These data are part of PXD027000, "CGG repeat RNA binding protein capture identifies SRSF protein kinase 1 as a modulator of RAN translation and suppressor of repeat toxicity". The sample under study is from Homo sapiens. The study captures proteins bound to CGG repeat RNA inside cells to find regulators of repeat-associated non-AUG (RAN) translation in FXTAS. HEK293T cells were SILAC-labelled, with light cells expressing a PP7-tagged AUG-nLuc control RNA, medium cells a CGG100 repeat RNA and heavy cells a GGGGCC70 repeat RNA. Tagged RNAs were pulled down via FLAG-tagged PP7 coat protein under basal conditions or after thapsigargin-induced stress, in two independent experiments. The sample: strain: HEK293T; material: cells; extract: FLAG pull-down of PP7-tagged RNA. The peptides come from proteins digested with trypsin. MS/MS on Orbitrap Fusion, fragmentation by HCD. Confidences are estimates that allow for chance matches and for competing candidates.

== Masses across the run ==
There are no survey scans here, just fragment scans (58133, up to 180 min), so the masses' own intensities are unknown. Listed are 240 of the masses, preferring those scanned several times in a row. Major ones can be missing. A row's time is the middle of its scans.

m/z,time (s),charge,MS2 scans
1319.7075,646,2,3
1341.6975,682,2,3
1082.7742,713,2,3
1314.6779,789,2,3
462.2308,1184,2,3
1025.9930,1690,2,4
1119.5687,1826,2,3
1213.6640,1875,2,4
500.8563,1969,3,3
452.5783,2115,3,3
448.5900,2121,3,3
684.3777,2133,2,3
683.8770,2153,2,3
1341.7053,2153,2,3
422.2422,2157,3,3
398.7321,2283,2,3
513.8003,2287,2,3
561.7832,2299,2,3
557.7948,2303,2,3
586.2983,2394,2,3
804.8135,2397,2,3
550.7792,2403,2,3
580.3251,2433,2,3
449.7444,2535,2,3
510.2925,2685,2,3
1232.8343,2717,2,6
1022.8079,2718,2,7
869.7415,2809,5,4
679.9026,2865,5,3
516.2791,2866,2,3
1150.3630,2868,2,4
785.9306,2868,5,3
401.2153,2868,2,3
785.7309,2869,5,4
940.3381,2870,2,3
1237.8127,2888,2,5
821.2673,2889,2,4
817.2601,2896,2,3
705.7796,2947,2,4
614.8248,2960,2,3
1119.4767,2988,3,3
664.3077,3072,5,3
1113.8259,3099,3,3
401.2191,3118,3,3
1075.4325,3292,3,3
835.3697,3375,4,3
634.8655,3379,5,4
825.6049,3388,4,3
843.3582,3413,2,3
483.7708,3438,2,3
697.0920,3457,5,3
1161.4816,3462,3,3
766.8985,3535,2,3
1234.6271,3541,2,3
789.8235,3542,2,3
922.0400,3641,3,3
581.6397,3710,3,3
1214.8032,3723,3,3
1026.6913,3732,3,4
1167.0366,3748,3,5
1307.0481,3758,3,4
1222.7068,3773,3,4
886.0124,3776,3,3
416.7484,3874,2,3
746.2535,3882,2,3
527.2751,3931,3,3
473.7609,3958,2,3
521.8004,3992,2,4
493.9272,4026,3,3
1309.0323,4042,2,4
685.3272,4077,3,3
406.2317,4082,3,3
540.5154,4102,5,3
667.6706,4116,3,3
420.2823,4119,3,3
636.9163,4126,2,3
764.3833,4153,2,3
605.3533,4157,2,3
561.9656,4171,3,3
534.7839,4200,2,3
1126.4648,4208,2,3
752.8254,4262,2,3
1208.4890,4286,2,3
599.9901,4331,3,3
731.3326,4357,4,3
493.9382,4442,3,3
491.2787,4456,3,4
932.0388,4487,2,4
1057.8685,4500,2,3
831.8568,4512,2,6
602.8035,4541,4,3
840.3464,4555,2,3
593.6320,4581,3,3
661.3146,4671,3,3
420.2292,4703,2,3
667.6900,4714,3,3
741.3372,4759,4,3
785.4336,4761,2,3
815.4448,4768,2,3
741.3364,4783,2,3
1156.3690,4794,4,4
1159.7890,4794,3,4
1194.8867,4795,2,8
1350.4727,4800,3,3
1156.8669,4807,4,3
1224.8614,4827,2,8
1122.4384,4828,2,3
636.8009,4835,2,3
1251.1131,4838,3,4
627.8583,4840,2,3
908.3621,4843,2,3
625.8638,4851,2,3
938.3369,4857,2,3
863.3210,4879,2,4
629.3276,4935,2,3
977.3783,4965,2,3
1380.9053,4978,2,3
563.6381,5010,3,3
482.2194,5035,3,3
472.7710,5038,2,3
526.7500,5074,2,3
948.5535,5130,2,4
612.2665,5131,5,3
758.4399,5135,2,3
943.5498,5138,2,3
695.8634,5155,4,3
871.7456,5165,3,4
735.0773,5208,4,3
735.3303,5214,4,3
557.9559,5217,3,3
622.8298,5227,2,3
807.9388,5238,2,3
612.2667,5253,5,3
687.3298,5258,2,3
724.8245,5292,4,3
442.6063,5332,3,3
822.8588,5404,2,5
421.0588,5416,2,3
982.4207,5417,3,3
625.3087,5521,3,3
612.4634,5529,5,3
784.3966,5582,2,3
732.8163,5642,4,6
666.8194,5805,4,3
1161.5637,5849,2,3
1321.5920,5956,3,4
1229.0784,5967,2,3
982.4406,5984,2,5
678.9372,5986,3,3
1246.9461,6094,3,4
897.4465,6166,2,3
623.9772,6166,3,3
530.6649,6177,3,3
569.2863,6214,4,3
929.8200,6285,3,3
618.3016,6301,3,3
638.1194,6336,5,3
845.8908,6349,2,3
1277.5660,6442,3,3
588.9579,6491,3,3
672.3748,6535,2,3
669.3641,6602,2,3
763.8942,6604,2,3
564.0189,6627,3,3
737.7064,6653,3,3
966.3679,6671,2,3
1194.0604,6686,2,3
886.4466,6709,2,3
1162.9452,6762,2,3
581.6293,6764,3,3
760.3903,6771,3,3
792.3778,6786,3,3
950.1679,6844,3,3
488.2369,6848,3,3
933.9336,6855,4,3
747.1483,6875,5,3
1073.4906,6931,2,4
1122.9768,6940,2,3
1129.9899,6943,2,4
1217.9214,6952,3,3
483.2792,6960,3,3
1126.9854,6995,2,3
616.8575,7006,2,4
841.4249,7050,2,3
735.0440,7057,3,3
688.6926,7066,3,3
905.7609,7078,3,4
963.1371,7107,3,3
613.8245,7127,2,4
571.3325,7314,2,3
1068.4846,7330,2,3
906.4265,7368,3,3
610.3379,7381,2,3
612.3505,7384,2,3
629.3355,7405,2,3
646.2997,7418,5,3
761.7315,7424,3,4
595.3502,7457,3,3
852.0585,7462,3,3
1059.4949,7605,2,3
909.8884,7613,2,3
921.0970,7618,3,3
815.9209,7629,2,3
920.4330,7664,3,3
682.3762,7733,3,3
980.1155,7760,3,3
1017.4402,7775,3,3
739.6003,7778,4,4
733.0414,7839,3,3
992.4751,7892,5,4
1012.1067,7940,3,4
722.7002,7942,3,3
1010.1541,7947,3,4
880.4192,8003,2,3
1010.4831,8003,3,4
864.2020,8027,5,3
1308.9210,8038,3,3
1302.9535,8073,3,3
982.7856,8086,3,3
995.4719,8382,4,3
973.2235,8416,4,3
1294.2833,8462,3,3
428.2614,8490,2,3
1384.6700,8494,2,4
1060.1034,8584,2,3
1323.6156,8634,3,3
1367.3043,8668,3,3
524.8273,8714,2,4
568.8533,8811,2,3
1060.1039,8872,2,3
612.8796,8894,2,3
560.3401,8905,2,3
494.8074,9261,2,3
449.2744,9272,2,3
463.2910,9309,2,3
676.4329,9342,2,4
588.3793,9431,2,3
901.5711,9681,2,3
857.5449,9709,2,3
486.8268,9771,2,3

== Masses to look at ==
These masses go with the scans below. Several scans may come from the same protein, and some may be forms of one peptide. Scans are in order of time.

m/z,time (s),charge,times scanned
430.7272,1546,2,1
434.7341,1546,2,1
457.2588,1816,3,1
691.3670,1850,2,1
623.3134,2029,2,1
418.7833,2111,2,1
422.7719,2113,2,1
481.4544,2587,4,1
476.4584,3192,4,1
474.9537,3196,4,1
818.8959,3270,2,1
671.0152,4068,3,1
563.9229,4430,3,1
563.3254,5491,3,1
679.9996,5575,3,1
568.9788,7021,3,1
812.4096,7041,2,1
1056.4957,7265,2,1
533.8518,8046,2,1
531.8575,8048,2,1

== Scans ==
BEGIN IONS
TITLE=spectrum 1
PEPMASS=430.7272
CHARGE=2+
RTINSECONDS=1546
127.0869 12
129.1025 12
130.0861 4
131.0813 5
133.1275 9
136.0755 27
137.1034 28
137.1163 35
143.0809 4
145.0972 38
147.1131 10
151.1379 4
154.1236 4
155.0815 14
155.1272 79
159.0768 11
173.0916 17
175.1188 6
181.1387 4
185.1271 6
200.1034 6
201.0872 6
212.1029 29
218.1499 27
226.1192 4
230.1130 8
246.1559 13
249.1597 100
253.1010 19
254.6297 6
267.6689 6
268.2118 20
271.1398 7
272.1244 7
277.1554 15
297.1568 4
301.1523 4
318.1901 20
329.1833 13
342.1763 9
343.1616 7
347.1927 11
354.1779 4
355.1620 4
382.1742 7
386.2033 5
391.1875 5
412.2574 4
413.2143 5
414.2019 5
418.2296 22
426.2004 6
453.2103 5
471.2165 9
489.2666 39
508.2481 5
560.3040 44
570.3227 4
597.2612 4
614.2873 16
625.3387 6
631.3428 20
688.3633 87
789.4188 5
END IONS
Interpretation: ATGAAAAEAK
Match probability: 0.99
Protein: ATP-binding cassette sub-family F member 1 (ABCF1, Q8NE71)
Peak identities: y1 147.1131, y2 218.1499, y3 347.1927, y4 418.2296, y5 489.2666, y6 560.3040, y7 631.3428, y8 688.3633, b2 173.0916, b3 230.1130, b4 301.1523, y1-H2O 129.1025, y1-NH3 130.0861, y3-H2O 329.1833, y9-H2O^2 386.2033, b2-H2O 155.0815, b3-H2O 212.1029, b5-H2O 354.1779, a2 145.0972, internal TG-CO 131.0813, internal AA 143.0809, internal TG 159.0768, internal GAA 200.1034, internal AE 201.0872, internal GAAA 271.1398, internal AAE 272.1244, internal AAAE 343.1616

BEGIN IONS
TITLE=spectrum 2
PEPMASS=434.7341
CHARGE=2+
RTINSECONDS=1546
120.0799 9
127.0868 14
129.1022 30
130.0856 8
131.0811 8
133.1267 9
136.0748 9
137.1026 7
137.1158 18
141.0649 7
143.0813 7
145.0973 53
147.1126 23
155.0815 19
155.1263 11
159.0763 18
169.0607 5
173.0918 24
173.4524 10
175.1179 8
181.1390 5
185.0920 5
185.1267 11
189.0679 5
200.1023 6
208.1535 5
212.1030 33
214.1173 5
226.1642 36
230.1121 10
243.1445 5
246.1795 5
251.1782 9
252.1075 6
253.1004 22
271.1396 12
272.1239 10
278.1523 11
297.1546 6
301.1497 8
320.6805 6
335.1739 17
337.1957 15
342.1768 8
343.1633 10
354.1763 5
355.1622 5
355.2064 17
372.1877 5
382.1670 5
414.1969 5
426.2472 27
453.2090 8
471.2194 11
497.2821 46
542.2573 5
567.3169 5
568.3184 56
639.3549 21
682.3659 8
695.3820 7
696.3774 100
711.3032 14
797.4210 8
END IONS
Compared with scan 1, the neutral mass is about 8.01 Da heavier. The peaks in common include scan 1's b2, b3 and b4. Shifted by that mass: that scan's y1 to 155.1263, y2 to 226.1642, y3 to 355.2064, y4 to 426.2472, y5 to 497.2821.
Interpretation: ATGAAAAEAK(+8)
Match probability: 0.99
Protein: ATP-binding cassette sub-family F member 1 (ABCF1, Q8NE71)
Peak identities: y1 155.1263, y2 226.1642, y3 355.2064, y4 426.2472, y5 497.2821, y6 568.3184, y7 639.3549, y8 696.3774, y9 797.4210, b2 173.0918, b3 230.1121, b4 301.1497, b5 372.1877, y1-H2O 137.1158, y2-H2O 208.1535, y3-H2O 337.1957, b2-H2O 155.0815, b3-H2O 212.1030, b5-H2O 354.1763, a2 145.0973, internal TG-CO 131.0811, internal TG-H2O 141.0649, internal AA 143.0813, internal TG 159.0763, internal GAA 200.1023, internal AAA 214.1173, internal GAAA 271.1396, internal AAE 272.1239, internal AAAE 343.1633

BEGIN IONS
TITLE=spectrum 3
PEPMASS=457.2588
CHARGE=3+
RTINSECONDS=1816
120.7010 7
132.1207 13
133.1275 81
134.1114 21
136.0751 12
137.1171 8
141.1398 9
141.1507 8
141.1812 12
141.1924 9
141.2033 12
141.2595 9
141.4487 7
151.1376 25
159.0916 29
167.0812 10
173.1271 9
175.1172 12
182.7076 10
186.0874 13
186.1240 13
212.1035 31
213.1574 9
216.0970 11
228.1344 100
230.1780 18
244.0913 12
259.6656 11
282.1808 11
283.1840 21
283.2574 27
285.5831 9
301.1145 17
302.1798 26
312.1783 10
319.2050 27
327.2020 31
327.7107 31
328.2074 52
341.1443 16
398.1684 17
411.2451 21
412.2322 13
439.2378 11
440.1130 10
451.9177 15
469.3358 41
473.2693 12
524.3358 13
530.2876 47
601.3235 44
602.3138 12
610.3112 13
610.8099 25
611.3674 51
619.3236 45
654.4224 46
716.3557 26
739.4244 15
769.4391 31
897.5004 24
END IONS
Interpretation: K(+4)PNEGADGQWK(+4)K(+4)
Match probability: 0.99
Protein: SERPINE1 mRNA-binding protein 1 (SERBP1, Q8NC51)
Peak identities: y1 151.1376, y2 283.2574, y3 469.3358, y5 654.4224, y5^2 327.7107, y6 769.4391, y8 897.5004, y11^2 619.3236, b2 230.1780, b4 473.2693, b5 530.2876, b6 601.3235, b7 716.3557, b11^2 610.3112, y1-H2O 133.1275, y1-NH3 134.1114, y5-NH3^2 319.2050, y7-NH3^2 412.2322, y11-NH3^2 610.8099, b2-NH3 213.1574, b3-NH3 327.2020, b4-H2O^2 228.1344, internal GQ 186.0874, internal PN 212.1035, internal NE-CO 216.0970, internal NE 244.0913, internal NEG 301.1145, internal PNE 341.1443, internal PNEG 398.1684, imm(W) 159.0916

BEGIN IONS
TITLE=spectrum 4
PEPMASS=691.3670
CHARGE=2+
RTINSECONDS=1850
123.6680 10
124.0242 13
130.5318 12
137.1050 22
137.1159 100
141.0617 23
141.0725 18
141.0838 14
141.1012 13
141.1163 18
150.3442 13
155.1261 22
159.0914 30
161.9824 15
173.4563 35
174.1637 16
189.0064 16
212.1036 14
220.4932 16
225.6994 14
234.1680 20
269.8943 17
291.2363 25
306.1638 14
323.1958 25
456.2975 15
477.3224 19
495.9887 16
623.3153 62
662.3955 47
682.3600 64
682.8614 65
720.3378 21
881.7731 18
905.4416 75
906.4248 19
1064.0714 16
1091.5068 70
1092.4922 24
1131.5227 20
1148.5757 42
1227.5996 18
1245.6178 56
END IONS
Interpretation: K(+8)PNEGADGQWK(+8)K(+8)
Match probability: 0.99
Protein: SERPINE1 mRNA-binding protein 1 (SERBP1, Q8NC51)
Peak identities: y1 155.1261, y2 291.2363, y3 477.3224, y5 662.3955, y10 1148.5757, y11 1245.6178, y11^2 623.3153, b2 234.1680, b7 720.3378, b10 1091.5068, b11 1227.5996, y1-H2O 137.1159, y10-NH3 1131.5227, precursor-H2O^2 682.3600, precursor-NH3^2 682.8614, internal PN 212.1036, internal WK(+8) 323.1958, imm(W) 159.0914

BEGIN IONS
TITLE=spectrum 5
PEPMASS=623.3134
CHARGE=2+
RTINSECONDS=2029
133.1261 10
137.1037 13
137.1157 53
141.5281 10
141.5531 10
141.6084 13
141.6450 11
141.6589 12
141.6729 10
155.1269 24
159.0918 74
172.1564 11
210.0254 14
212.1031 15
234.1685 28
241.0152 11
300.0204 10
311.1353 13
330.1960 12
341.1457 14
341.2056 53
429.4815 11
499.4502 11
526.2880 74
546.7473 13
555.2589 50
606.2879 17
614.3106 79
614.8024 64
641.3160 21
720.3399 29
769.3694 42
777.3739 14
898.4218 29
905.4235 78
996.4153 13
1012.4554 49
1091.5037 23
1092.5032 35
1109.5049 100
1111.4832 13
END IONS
Relative to scan 4, the neutral mass is about 136.11 Da lighter. Shared peaks include scan 4's b2, b7, b10 and y1. Shifted by that mass, divided by the ion's charge: scan 4's y3 to 341.2056 (y2 here), y5 to 526.2880 (y4 here), y10 to 1012.4554 (y9 here), y11 to 1109.5049 (y10 here), y11^2 to 555.2589 (y10^2 here).
Interpretation: K(+8)PNEGADGQWK(+8)
Match probability: 0.99
Protein: SERPINE1 mRNA-binding protein 1 (SERBP1, Q8NC51)
Peak identities: y1 155.1269, y2 341.2056, y4 526.2880, y5 641.3160, y7 769.3694, y8 898.4218, y9 1012.4554, y10 1109.5049, y10^2 555.2589, b2 234.1685, b7 720.3399, b8 777.3739, b9 905.4235, b10 1091.5037, y1-H2O 137.1157, y10-NH3 1092.5032, y10-NH3^2 546.7473, b3-H2O 330.1960, precursor-H2O^2 614.3106, precursor-NH3^2 614.8024, internal PN 212.1031, internal PNE 341.1457, imm(W) 159.0918

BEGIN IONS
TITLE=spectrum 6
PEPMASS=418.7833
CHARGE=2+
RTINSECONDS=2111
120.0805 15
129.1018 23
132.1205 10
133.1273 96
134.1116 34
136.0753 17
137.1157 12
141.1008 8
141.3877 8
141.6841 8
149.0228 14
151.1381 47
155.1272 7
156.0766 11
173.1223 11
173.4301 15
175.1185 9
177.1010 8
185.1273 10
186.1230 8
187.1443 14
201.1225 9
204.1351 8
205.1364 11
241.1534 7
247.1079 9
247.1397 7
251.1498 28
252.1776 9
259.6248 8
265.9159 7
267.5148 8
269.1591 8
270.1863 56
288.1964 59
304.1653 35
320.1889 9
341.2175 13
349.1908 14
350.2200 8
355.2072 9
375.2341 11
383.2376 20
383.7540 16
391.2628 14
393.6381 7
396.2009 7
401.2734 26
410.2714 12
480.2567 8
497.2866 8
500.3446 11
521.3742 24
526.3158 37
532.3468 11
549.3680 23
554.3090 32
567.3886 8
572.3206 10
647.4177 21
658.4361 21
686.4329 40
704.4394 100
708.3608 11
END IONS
Interpretation: K(+4)GFVLHK(+4)
Match probability: 0.99
Protein: SERPINE1 mRNA-binding protein 1 (SERBP1, Q8NC51)
Peak identities: y1 151.1381, y2 288.1964, y4 500.3446, y5 647.4177, y6 704.4394, b5 549.3680, b6 686.4329, y1-H2O 133.1273, y1-NH3 134.1116, y2-H2O 270.1863, b2-NH3 173.1223, b3-NH3 320.1889, b5-NH3 532.3468, a5 521.3742, a6 658.4361, precursor-NH3^2 410.2714, internal GFV 304.1653, internal VLH 350.2200, internal FVLH 497.2866, imm(F) 120.0805

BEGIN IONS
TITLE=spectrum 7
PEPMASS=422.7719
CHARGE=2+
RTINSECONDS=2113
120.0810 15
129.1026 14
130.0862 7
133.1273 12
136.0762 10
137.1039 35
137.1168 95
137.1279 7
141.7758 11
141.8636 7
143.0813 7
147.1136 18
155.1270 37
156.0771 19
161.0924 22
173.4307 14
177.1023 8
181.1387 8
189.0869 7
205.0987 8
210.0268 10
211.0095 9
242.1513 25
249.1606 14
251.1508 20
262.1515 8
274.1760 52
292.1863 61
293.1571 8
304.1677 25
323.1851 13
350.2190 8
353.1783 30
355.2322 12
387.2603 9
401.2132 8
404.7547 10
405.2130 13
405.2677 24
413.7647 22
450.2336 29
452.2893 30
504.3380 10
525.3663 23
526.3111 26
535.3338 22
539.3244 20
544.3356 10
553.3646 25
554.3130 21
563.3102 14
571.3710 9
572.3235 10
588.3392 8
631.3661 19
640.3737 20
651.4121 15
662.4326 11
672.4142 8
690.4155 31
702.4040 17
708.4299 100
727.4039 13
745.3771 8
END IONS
Interpretation: K(+8)GFVLHK(+8)
Match probability: 0.99
Protein: SERPINE1 mRNA-binding protein 1 (SERBP1, Q8NC51)
Peak identities: y1 155.1270, y2 292.1863, y3 405.2677, y4 504.3380, y5 651.4121, y6 708.4299, b5 553.3646, b6 690.4155, y1-H2O 137.1168, y2-H2O 274.1760, y3-H2O 387.2603, b6-H2O 672.4142, a5 525.3663, precursor-H2O^2 413.7647, internal GFV 304.1677, internal VLH 350.2190, imm(F) 120.0810

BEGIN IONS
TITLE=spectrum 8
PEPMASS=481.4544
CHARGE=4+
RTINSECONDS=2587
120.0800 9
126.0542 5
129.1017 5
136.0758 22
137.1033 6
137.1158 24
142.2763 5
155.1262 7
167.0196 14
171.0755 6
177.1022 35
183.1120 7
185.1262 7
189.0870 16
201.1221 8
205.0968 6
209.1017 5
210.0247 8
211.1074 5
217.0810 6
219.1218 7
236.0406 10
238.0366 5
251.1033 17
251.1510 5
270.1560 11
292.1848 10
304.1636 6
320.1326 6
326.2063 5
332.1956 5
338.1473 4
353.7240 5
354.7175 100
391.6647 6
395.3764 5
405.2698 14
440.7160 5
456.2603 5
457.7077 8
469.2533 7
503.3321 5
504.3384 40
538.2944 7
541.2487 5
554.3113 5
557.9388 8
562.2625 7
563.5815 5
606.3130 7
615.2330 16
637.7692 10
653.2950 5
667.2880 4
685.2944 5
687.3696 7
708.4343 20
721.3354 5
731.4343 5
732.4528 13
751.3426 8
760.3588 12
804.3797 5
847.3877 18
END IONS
Interpretation: SEEAHAEDSVM(ox)DHHFR(+10)
Match probability: 0.90
Protein: SERPINE1 mRNA-binding protein 1 (SERBP1, Q8NC51)
Peak identities: y1 185.1262, y2 332.1956, y3 469.2533, y4 606.3130, y5 721.3354, y11^2 685.2944, b2 217.0810, y6-CH4SO 804.3797, y11-CH4SO^2 653.2950, a2 189.0870, imm(F) 120.0800

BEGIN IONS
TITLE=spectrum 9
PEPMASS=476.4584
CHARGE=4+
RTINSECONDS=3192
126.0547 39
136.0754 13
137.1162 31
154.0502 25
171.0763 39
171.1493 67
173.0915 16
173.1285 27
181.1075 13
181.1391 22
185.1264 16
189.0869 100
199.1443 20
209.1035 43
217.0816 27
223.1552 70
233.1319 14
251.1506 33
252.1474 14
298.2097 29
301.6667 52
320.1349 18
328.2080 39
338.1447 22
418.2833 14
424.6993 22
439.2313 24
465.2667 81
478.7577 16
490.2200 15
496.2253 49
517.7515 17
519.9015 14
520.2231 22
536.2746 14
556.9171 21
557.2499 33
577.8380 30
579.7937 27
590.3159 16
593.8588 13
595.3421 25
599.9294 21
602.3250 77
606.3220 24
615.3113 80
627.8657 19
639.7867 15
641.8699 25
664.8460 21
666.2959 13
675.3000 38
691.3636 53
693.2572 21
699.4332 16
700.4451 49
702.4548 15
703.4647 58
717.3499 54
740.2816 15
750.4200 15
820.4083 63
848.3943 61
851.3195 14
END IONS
Interpretation: SEEAHAEDSVMDHHFR(+6)
Match probability: 0.99
Protein: SERPINE1 mRNA-binding protein 1 (SERBP1, Q8NC51)
Peak identities: y1 181.1391, y2 328.2080, y3 465.2667, y4 602.3250, y4^2 301.6667, y5 717.3499, y6 848.3943, y6^2 424.6993, y8^2 517.7515, y10^2 639.7867, y11^2 675.3000, y12^3 496.2253, y13^3 519.9015, b2 217.0816, y11-H2O^2 666.2959, b8-H2O 851.3195, a2 189.0869, internal EAH-H2O 320.1349, internal EAH 338.1447

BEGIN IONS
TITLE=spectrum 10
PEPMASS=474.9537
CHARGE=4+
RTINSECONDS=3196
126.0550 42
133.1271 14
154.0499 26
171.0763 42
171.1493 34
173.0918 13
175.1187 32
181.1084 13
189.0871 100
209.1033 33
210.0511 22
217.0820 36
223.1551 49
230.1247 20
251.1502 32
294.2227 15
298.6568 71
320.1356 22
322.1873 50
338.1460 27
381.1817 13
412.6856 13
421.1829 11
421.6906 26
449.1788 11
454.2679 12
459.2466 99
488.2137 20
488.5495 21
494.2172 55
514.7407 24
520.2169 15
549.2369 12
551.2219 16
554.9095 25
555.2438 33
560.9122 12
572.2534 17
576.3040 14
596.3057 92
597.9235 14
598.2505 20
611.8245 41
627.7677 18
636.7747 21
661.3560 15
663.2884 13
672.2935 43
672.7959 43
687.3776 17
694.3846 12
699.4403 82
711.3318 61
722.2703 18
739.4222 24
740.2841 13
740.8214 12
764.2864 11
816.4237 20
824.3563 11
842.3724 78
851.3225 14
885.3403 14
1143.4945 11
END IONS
Relative to scan 9, this peptide measures about 6.02 Da lighter. Shared peaks include scan 9's b2. Moved by the same mass, divided by the ion's charge: that scan's y1 to 175.1187, y2 to 322.1873, y3 to 459.2466, y4 to 596.3057, y4^2 to 298.6568.
Interpretation: SEEAHAEDSVMDHHFR
Match probability: 0.99
Protein: SERPINE1 mRNA-binding protein 1 (SERBP1, Q8NC51)
Peak identities: y1 175.1187, y2 322.1873, y3 459.2466, y3^2 230.1247, y4 596.3057, y4^2 298.6568, y5 711.3318, y6 842.3724, y6^2 421.6906, y8^2 514.7407, y9 1143.4945, y9^2 572.2534, y10^2 636.7747, y11^2 672.2935, y12^2 740.8214, y12^3 494.2172, y14^3 560.9122, b2 217.0820, y6-H2O 824.3563, y6-H2O^2 412.6856, y10-H2O^2 627.7677, y11-H2O^2 663.2884, b8-H2O 851.3225, a2 189.0871, internal AH-CO 181.1084, internal AH 209.1033, internal EAH-H2O 320.1356, internal EAH 338.1460, y11^2 isotope 672.7959

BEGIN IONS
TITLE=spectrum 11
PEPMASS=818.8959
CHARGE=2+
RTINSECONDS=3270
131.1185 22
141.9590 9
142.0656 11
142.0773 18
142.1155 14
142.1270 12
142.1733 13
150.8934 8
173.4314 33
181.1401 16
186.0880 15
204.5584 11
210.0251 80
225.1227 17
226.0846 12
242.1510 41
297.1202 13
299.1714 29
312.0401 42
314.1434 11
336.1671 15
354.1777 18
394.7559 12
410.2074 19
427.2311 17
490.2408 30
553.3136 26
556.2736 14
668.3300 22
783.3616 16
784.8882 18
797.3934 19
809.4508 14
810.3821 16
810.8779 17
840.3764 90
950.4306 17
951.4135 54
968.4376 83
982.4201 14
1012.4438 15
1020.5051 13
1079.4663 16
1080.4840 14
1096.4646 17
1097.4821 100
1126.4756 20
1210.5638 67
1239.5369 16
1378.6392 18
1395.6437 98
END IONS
Interpretation: LQGQLEQGDDTAAER(+6)
Match probability: 0.99
Protein: ATP-binding cassette sub-family F member 1 (ABCF1, Q8NE71)
Peak identities: y1 181.1401, y6 668.3300, y7 783.3616, y8 840.3764, y9 968.4376, y10 1097.4821, y11 1210.5638, y13 1395.6437, b2 242.1510, b3 299.1714, b4 427.2311, y9-H2O 950.4306, y9-NH3 951.4135, y10-H2O 1079.4663, b2-NH3 225.1227, b4-NH3 410.2074, b12-NH3 1239.5369, precursor-NH3^2 810.3821, internal QG 186.0880, internal QGQ 314.1434, precursor-NH3^2 isotope 810.8779

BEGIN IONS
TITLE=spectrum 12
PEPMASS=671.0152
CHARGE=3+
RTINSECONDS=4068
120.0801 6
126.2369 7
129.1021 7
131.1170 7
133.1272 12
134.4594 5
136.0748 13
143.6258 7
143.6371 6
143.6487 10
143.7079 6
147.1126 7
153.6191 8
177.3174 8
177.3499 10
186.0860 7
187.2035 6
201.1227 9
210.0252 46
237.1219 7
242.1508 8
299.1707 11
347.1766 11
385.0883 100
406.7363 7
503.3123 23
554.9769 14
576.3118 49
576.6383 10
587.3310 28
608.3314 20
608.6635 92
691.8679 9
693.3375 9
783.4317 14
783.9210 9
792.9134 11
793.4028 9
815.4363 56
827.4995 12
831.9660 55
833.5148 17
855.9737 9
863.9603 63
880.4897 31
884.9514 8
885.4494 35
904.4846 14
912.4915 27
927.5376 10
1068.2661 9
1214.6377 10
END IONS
Interpretation: LQGQLEQGDDTAAER(+6)LEK(+4)
Match probability: 0.40
Protein: ATP-binding cassette sub-family F member 1 (ABCF1, Q8NE71), if the peptide is right
Peak identities: y8 927.5376, y11 1214.6377, y14^2 792.9134, y16^2 885.4494, b2 242.1508, b3 299.1707, y1-H2O 133.1272

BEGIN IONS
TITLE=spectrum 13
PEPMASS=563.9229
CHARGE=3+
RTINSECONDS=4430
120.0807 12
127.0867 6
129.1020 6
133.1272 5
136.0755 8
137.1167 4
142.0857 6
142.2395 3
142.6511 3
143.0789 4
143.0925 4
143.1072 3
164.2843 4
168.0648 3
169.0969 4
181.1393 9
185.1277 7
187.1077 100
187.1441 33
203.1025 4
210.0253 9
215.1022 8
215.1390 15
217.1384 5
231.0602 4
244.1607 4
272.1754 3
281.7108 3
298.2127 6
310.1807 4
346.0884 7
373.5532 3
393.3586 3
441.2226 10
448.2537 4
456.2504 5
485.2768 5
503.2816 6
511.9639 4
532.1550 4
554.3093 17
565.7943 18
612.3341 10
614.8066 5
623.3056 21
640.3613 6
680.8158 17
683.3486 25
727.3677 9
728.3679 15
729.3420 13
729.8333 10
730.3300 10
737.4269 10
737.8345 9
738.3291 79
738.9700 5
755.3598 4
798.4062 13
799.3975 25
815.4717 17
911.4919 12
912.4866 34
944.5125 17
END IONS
Interpretation: DVDDDGEEK(+4)ELMER(+6)
Match probability: 0.99
Protein: ATP-binding cassette sub-family F member 1 (ABCF1, Q8NE71)
Peak identities: y1 181.1393, y2 310.1807, y3 441.2226, y4 554.3093, y5 683.3486, y6 815.4717, y7 944.5125, y9^2 565.7943, y10^2 623.3056, y11^2 680.8158, y12^2 738.3291, b2 215.1022, a2 187.1077, internal DD 231.0602, internal DDD 346.0884

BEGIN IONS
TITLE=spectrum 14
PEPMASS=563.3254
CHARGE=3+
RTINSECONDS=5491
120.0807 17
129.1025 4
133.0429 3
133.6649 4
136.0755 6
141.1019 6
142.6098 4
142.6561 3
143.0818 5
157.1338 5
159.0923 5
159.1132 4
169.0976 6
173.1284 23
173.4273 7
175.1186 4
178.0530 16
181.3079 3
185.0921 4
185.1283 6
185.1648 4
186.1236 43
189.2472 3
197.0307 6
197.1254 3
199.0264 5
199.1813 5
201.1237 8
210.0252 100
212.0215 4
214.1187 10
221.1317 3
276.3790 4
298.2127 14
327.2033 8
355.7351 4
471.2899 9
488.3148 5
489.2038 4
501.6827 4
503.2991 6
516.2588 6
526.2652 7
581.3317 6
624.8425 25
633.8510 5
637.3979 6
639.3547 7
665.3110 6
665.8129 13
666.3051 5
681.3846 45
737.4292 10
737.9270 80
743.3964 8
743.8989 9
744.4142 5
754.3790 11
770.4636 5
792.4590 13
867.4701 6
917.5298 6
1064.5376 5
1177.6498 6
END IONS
Interpretation: NVIISSAAER(+10)PLEIR(+10)
Match probability: 0.50
Lower-ranked matches: NVILSSAAER(+10)PLEIR(+10) (0.50)
I/L variants: identical fragment masses.
Protein: Ribonuclease P protein subunit p30 (RPP30, P78346)
Peak identities under the best match: y1 185.1283, y2 298.2127, y5 637.3979, y10^2 581.3317, y11^2 624.8425, y12^2 681.3846, y13^2 737.9270, b2 214.1187, b3 327.2033, b9-H2O 867.4701, b14-NH3^2 743.8989, a2 186.1236

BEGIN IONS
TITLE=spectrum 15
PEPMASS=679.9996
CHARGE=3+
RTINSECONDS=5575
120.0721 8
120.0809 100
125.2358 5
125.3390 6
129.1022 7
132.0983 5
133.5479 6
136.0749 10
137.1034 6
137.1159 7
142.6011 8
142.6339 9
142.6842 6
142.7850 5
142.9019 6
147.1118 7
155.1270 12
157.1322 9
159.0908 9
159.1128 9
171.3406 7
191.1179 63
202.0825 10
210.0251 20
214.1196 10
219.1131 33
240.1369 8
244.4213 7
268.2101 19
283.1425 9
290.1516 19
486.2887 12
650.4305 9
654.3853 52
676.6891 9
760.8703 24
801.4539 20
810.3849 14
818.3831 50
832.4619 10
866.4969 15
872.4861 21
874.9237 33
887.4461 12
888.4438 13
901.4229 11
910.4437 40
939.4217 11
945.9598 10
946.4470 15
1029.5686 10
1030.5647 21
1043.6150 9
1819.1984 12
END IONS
Interpretation: FAALDNEEEDK(+8)EEEIIK(+8)
Match probability: 0.90
Protein: ATP-binding cassette sub-family F member 1 (ABCF1, Q8NE71)
Peak identities: y1 155.1270, y2 268.2101, y12^2 760.8703, y13^2 818.3831, y14^2 874.9237, y15^2 910.4437, y16^2 945.9598, b2 219.1131, b3 290.1516, y1-H2O 137.1159, a2 191.1179, imm(F) 120.0809

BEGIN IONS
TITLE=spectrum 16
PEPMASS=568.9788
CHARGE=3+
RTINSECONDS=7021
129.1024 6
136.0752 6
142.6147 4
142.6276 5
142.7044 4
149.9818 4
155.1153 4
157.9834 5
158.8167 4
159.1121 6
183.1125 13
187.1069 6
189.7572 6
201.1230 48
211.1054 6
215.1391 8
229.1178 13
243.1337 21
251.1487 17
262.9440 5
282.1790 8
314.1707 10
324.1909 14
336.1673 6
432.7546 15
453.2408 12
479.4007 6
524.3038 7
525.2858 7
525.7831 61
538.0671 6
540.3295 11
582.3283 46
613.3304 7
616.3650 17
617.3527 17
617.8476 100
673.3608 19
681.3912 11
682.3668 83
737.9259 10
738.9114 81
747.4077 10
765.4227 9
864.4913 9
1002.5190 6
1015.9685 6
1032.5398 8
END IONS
Interpretation: EVLEALGEVMVSR(+10)PR(+10)
Match probability: 0.99
Protein: ATP-binding cassette sub-family F member 1 (ABCF1, Q8NE71)
Peak identities: y2 282.1790, y6 765.4227, y7 864.4913, y7^2 432.7546, y9^2 525.7831, y10^2 582.3283, y11^2 617.8476, y12^2 682.3668, y13^2 738.9114, b2 229.1178, y5-NH3 617.3527, y6-H2O 747.4077, y9-H2O 1032.5398, y12-H2O^2 673.3608, b2-H2O 211.1054, b3-H2O 324.1909, b4-H2O 453.2408, a2 201.1230, internal VS-CO 159.1121, internal VS 187.1069, internal LE-CO 215.1391, internal LE 243.1337, internal LEA 314.1707

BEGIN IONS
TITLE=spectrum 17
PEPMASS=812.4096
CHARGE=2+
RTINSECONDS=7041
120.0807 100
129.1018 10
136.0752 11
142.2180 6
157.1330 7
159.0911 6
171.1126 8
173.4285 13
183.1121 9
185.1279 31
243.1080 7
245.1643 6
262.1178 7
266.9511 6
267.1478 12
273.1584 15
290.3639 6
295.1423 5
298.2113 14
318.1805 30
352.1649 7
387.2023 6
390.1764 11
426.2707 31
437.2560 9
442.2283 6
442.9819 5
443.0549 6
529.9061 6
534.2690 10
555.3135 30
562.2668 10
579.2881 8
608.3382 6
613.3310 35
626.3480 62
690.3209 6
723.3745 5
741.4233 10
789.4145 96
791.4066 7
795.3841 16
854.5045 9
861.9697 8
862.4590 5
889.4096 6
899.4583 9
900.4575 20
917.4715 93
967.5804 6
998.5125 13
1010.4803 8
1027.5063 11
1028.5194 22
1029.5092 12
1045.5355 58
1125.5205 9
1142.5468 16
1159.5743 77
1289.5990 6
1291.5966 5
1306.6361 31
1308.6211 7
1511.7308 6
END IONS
Interpretation: IGFFNQQYAEQLR(+10)
Match probability: 0.99
Protein: ATP-binding cassette sub-family F member 1 (ABCF1, Q8NE71)
Peak identities: y1 185.1279, y2 298.2113, y3 426.2707, y4 555.3135, y5 626.3480, y6 789.4145, y7 917.4715, y8 1045.5355, y9 1159.5743, y10 1306.6361, b2 171.1126, b3 318.1805, b5 579.2881, y5-H2O 608.3382, y7-H2O 899.4583, y8-H2O 1027.5063, y9-NH3 1142.5468, y10-NH3 1289.5990, b5-NH3 562.2668, b6-NH3 690.3209, internal NQ 243.1080, internal FN 262.1178, internal FF-CO 267.1478, internal FF 295.1423, internal GFF 352.1649, internal FNQ 390.1764, internal AEQL 442.2283, imm(F) 120.0807, imm(Y) 136.0752

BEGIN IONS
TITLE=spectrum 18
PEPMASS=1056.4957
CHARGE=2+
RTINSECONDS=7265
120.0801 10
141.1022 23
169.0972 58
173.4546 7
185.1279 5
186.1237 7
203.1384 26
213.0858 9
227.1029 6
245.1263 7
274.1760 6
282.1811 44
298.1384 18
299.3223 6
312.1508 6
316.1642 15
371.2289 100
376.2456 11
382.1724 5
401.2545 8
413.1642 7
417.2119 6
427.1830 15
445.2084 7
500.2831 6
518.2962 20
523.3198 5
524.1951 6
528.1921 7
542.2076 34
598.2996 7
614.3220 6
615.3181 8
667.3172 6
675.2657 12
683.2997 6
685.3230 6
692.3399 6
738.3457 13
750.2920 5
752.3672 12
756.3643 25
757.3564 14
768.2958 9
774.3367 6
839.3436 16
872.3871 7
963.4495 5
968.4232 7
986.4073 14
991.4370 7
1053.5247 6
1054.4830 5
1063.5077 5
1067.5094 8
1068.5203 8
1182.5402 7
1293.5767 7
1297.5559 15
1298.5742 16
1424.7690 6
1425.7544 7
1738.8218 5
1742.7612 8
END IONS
Interpretation: TDK(+8)SSASAPDVDDPEAFPALA
Match probability: 0.99
Protein: SERPINE1 mRNA-binding protein 1 (SERBP1, Q8NC51)
Peak identities: y2 203.1384, y3 274.1760, y4 371.2289, y5 518.2962, b6 598.2996, b7 685.3230, b8 756.3643, b11 1067.5094, b12 1182.5402, b13 1297.5559, y2-H2O 185.1279, b7-H2O 667.3172, b8-H2O 738.3457, internal PAL 282.1811, internal PEA 298.1384, internal AFP 316.1642, internal DPEA 413.1642, internal PDVD 427.1830, internal PEAF 445.2084, internal PDVDD 542.2076, imm(F) 120.0801, b11 isotope 1068.5203

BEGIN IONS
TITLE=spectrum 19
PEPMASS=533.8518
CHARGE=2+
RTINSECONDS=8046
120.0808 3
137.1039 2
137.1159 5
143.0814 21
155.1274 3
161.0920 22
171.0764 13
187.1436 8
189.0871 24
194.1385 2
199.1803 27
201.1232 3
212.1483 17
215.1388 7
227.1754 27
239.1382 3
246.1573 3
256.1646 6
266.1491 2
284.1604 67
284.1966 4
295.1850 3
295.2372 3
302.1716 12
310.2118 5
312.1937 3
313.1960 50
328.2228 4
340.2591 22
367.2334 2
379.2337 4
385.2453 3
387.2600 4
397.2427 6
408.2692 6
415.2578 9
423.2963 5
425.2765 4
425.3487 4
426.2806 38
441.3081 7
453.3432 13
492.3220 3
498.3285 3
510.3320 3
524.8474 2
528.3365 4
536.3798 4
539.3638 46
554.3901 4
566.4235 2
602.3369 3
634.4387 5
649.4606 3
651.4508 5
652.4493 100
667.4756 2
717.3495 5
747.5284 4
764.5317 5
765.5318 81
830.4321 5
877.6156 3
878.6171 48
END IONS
Interpretation: STLLLLLTGK(+8)
Match probability: 0.99
Protein: ATP-binding cassette sub-family F member 1 (ABCF1, Q8NE71)
Peak identities: y1 155.1274, y2 212.1483, y3 313.1960, y4 426.2806, y5 539.3638, y6 652.4493, y7 765.5318, y8 878.6171, b2 189.0871, b3 302.1716, b4 415.2578, b5 528.3365, y1-H2O 137.1159, y2-H2O 194.1385, y3-H2O 295.1850, y4-H2O 408.2692, y6-H2O 634.4387, y7-H2O 747.5284, b2-H2O 171.0764, b3-H2O 284.1604, b4-H2O 397.2427, b5-H2O 510.3320, a2 161.0920, a4 387.2600, precursor-H2O^2 524.8474, internal TL-CO 187.1436, internal LL-CO 199.1803, internal TL 215.1388, internal LL 227.1754, internal TLL-H2O 310.2118, internal TLL 328.2228, internal LLL 340.2591, internal LLTG 385.2453, internal TLLL 441.3081, internal LLLL 453.3432

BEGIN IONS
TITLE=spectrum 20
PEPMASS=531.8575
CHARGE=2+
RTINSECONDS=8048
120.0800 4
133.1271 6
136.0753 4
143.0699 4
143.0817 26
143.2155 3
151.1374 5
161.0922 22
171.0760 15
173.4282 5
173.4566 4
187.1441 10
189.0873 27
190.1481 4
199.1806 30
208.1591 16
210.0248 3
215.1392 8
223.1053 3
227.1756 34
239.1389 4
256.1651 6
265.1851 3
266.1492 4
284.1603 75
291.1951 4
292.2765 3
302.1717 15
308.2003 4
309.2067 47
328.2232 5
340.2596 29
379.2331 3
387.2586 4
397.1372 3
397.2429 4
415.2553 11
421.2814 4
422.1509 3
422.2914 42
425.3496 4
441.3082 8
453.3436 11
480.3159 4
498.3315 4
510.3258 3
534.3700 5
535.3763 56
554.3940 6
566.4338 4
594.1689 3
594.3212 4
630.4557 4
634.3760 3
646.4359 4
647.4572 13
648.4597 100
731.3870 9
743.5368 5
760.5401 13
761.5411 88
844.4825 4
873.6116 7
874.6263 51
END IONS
Relative to scan 19, this peptide measures about 3.99 Da lighter. Recurring here: that scan's b2, b3 and b4. Moved by the same mass: that scan's y1 to 151.1374, y2 to 208.1591, y3 to 309.2067, y4 to 422.2914, y5 to 535.3763.
Interpretation: STLLLLLTGK(+4)
Match probability: 0.99
Protein: ATP-binding cassette sub-family F member 1 (ABCF1, Q8NE71)
Peak identities: y1 151.1374, y2 208.1591, y3 309.2067, y4 422.2914, y5 535.3763, y6 648.4597, y7 761.5411, y8 874.6263, b2 189.0873, b3 302.1717, b4 415.2553, y1-H2O 133.1271, y2-H2O 190.1481, y3-H2O 291.1951, y6-H2O 630.4557, y7-H2O 743.5368, b2-H2O 171.0760, b3-H2O 284.1603, b4-H2O 397.2429, b5-H2O 510.3258, a2 161.0922, a4 387.2586, internal TL-CO 187.1441, internal LL-CO 199.1806, internal TL 215.1392, internal LL 227.1756, internal TLL 328.2232, internal LLL 340.2596, internal TLLL 441.3082, internal LLLL 453.3436

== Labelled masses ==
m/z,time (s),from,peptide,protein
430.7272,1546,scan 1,ATGAAAAEAK,ABCF1
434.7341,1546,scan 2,ATGAAAAEAK(+8),ABCF1
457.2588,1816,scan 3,K(+4)PNEGADGQWK(+4)K(+4),SERBP1
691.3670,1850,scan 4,K(+8)PNEGADGQWK(+8)K(+8),SERBP1
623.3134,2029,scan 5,K(+8)PNEGADGQWK(+8),SERBP1
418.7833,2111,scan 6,K(+4)GFVLHK(+4),SERBP1
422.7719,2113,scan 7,K(+8)GFVLHK(+8),SERBP1
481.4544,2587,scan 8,SEEAHAEDSVM(ox)DHHFR(+10),SERBP1
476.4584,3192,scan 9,SEEAHAEDSVMDHHFR(+6),SERBP1
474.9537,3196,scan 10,SEEAHAEDSVMDHHFR,SERBP1
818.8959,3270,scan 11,LQGQLEQGDDTAAER(+6),ABCF1
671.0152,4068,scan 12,LQGQLEQGDDTAAER(+6)LEK(+4) (only a guess),"ABCF1, if the peptide is right"
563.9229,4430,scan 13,DVDDDGEEK(+4)ELMER(+6),ABCF1
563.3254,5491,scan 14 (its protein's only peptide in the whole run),NVIISSAAER(+10)PLEIR(+10) (I or L uncertain),RPP30 (rests on one peptide)
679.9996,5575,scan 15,FAALDNEEEDK(+8)EEEIIK(+8),ABCF1
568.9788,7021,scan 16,EVLEALGEVMVSR(+10)PR(+10),ABCF1
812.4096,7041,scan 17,IGFFNQQYAEQLR(+10),ABCF1
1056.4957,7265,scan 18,TDK(+8)SSASAPDVDDPEAFPALA,SERBP1
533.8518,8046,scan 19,STLLLLLTGK(+8),ABCF1
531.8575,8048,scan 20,STLLLLLTGK(+4),ABCF1

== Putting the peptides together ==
- Scans 1, 2, 11, 13, 15, 16, 17, 19 and 20: 7 peptides of ATP-binding cassette sub-family F member 1 (ABCF1, Q8NE71). These scans cover residues 87-100, 193-209, 397-411, 421-430, 665-674, 690-702 and 830-844 of its 845 residues. Scan 12 may belong here too.
- Scans 3, 4, 5, 6, 7, 8, 9, 10 and 18: 5 peptides of SERPINE1 mRNA-binding protein 1 (SERBP1, Q8NC51). These scans cover residues 310-327, 330-345 and 388-408 of its 408 residues.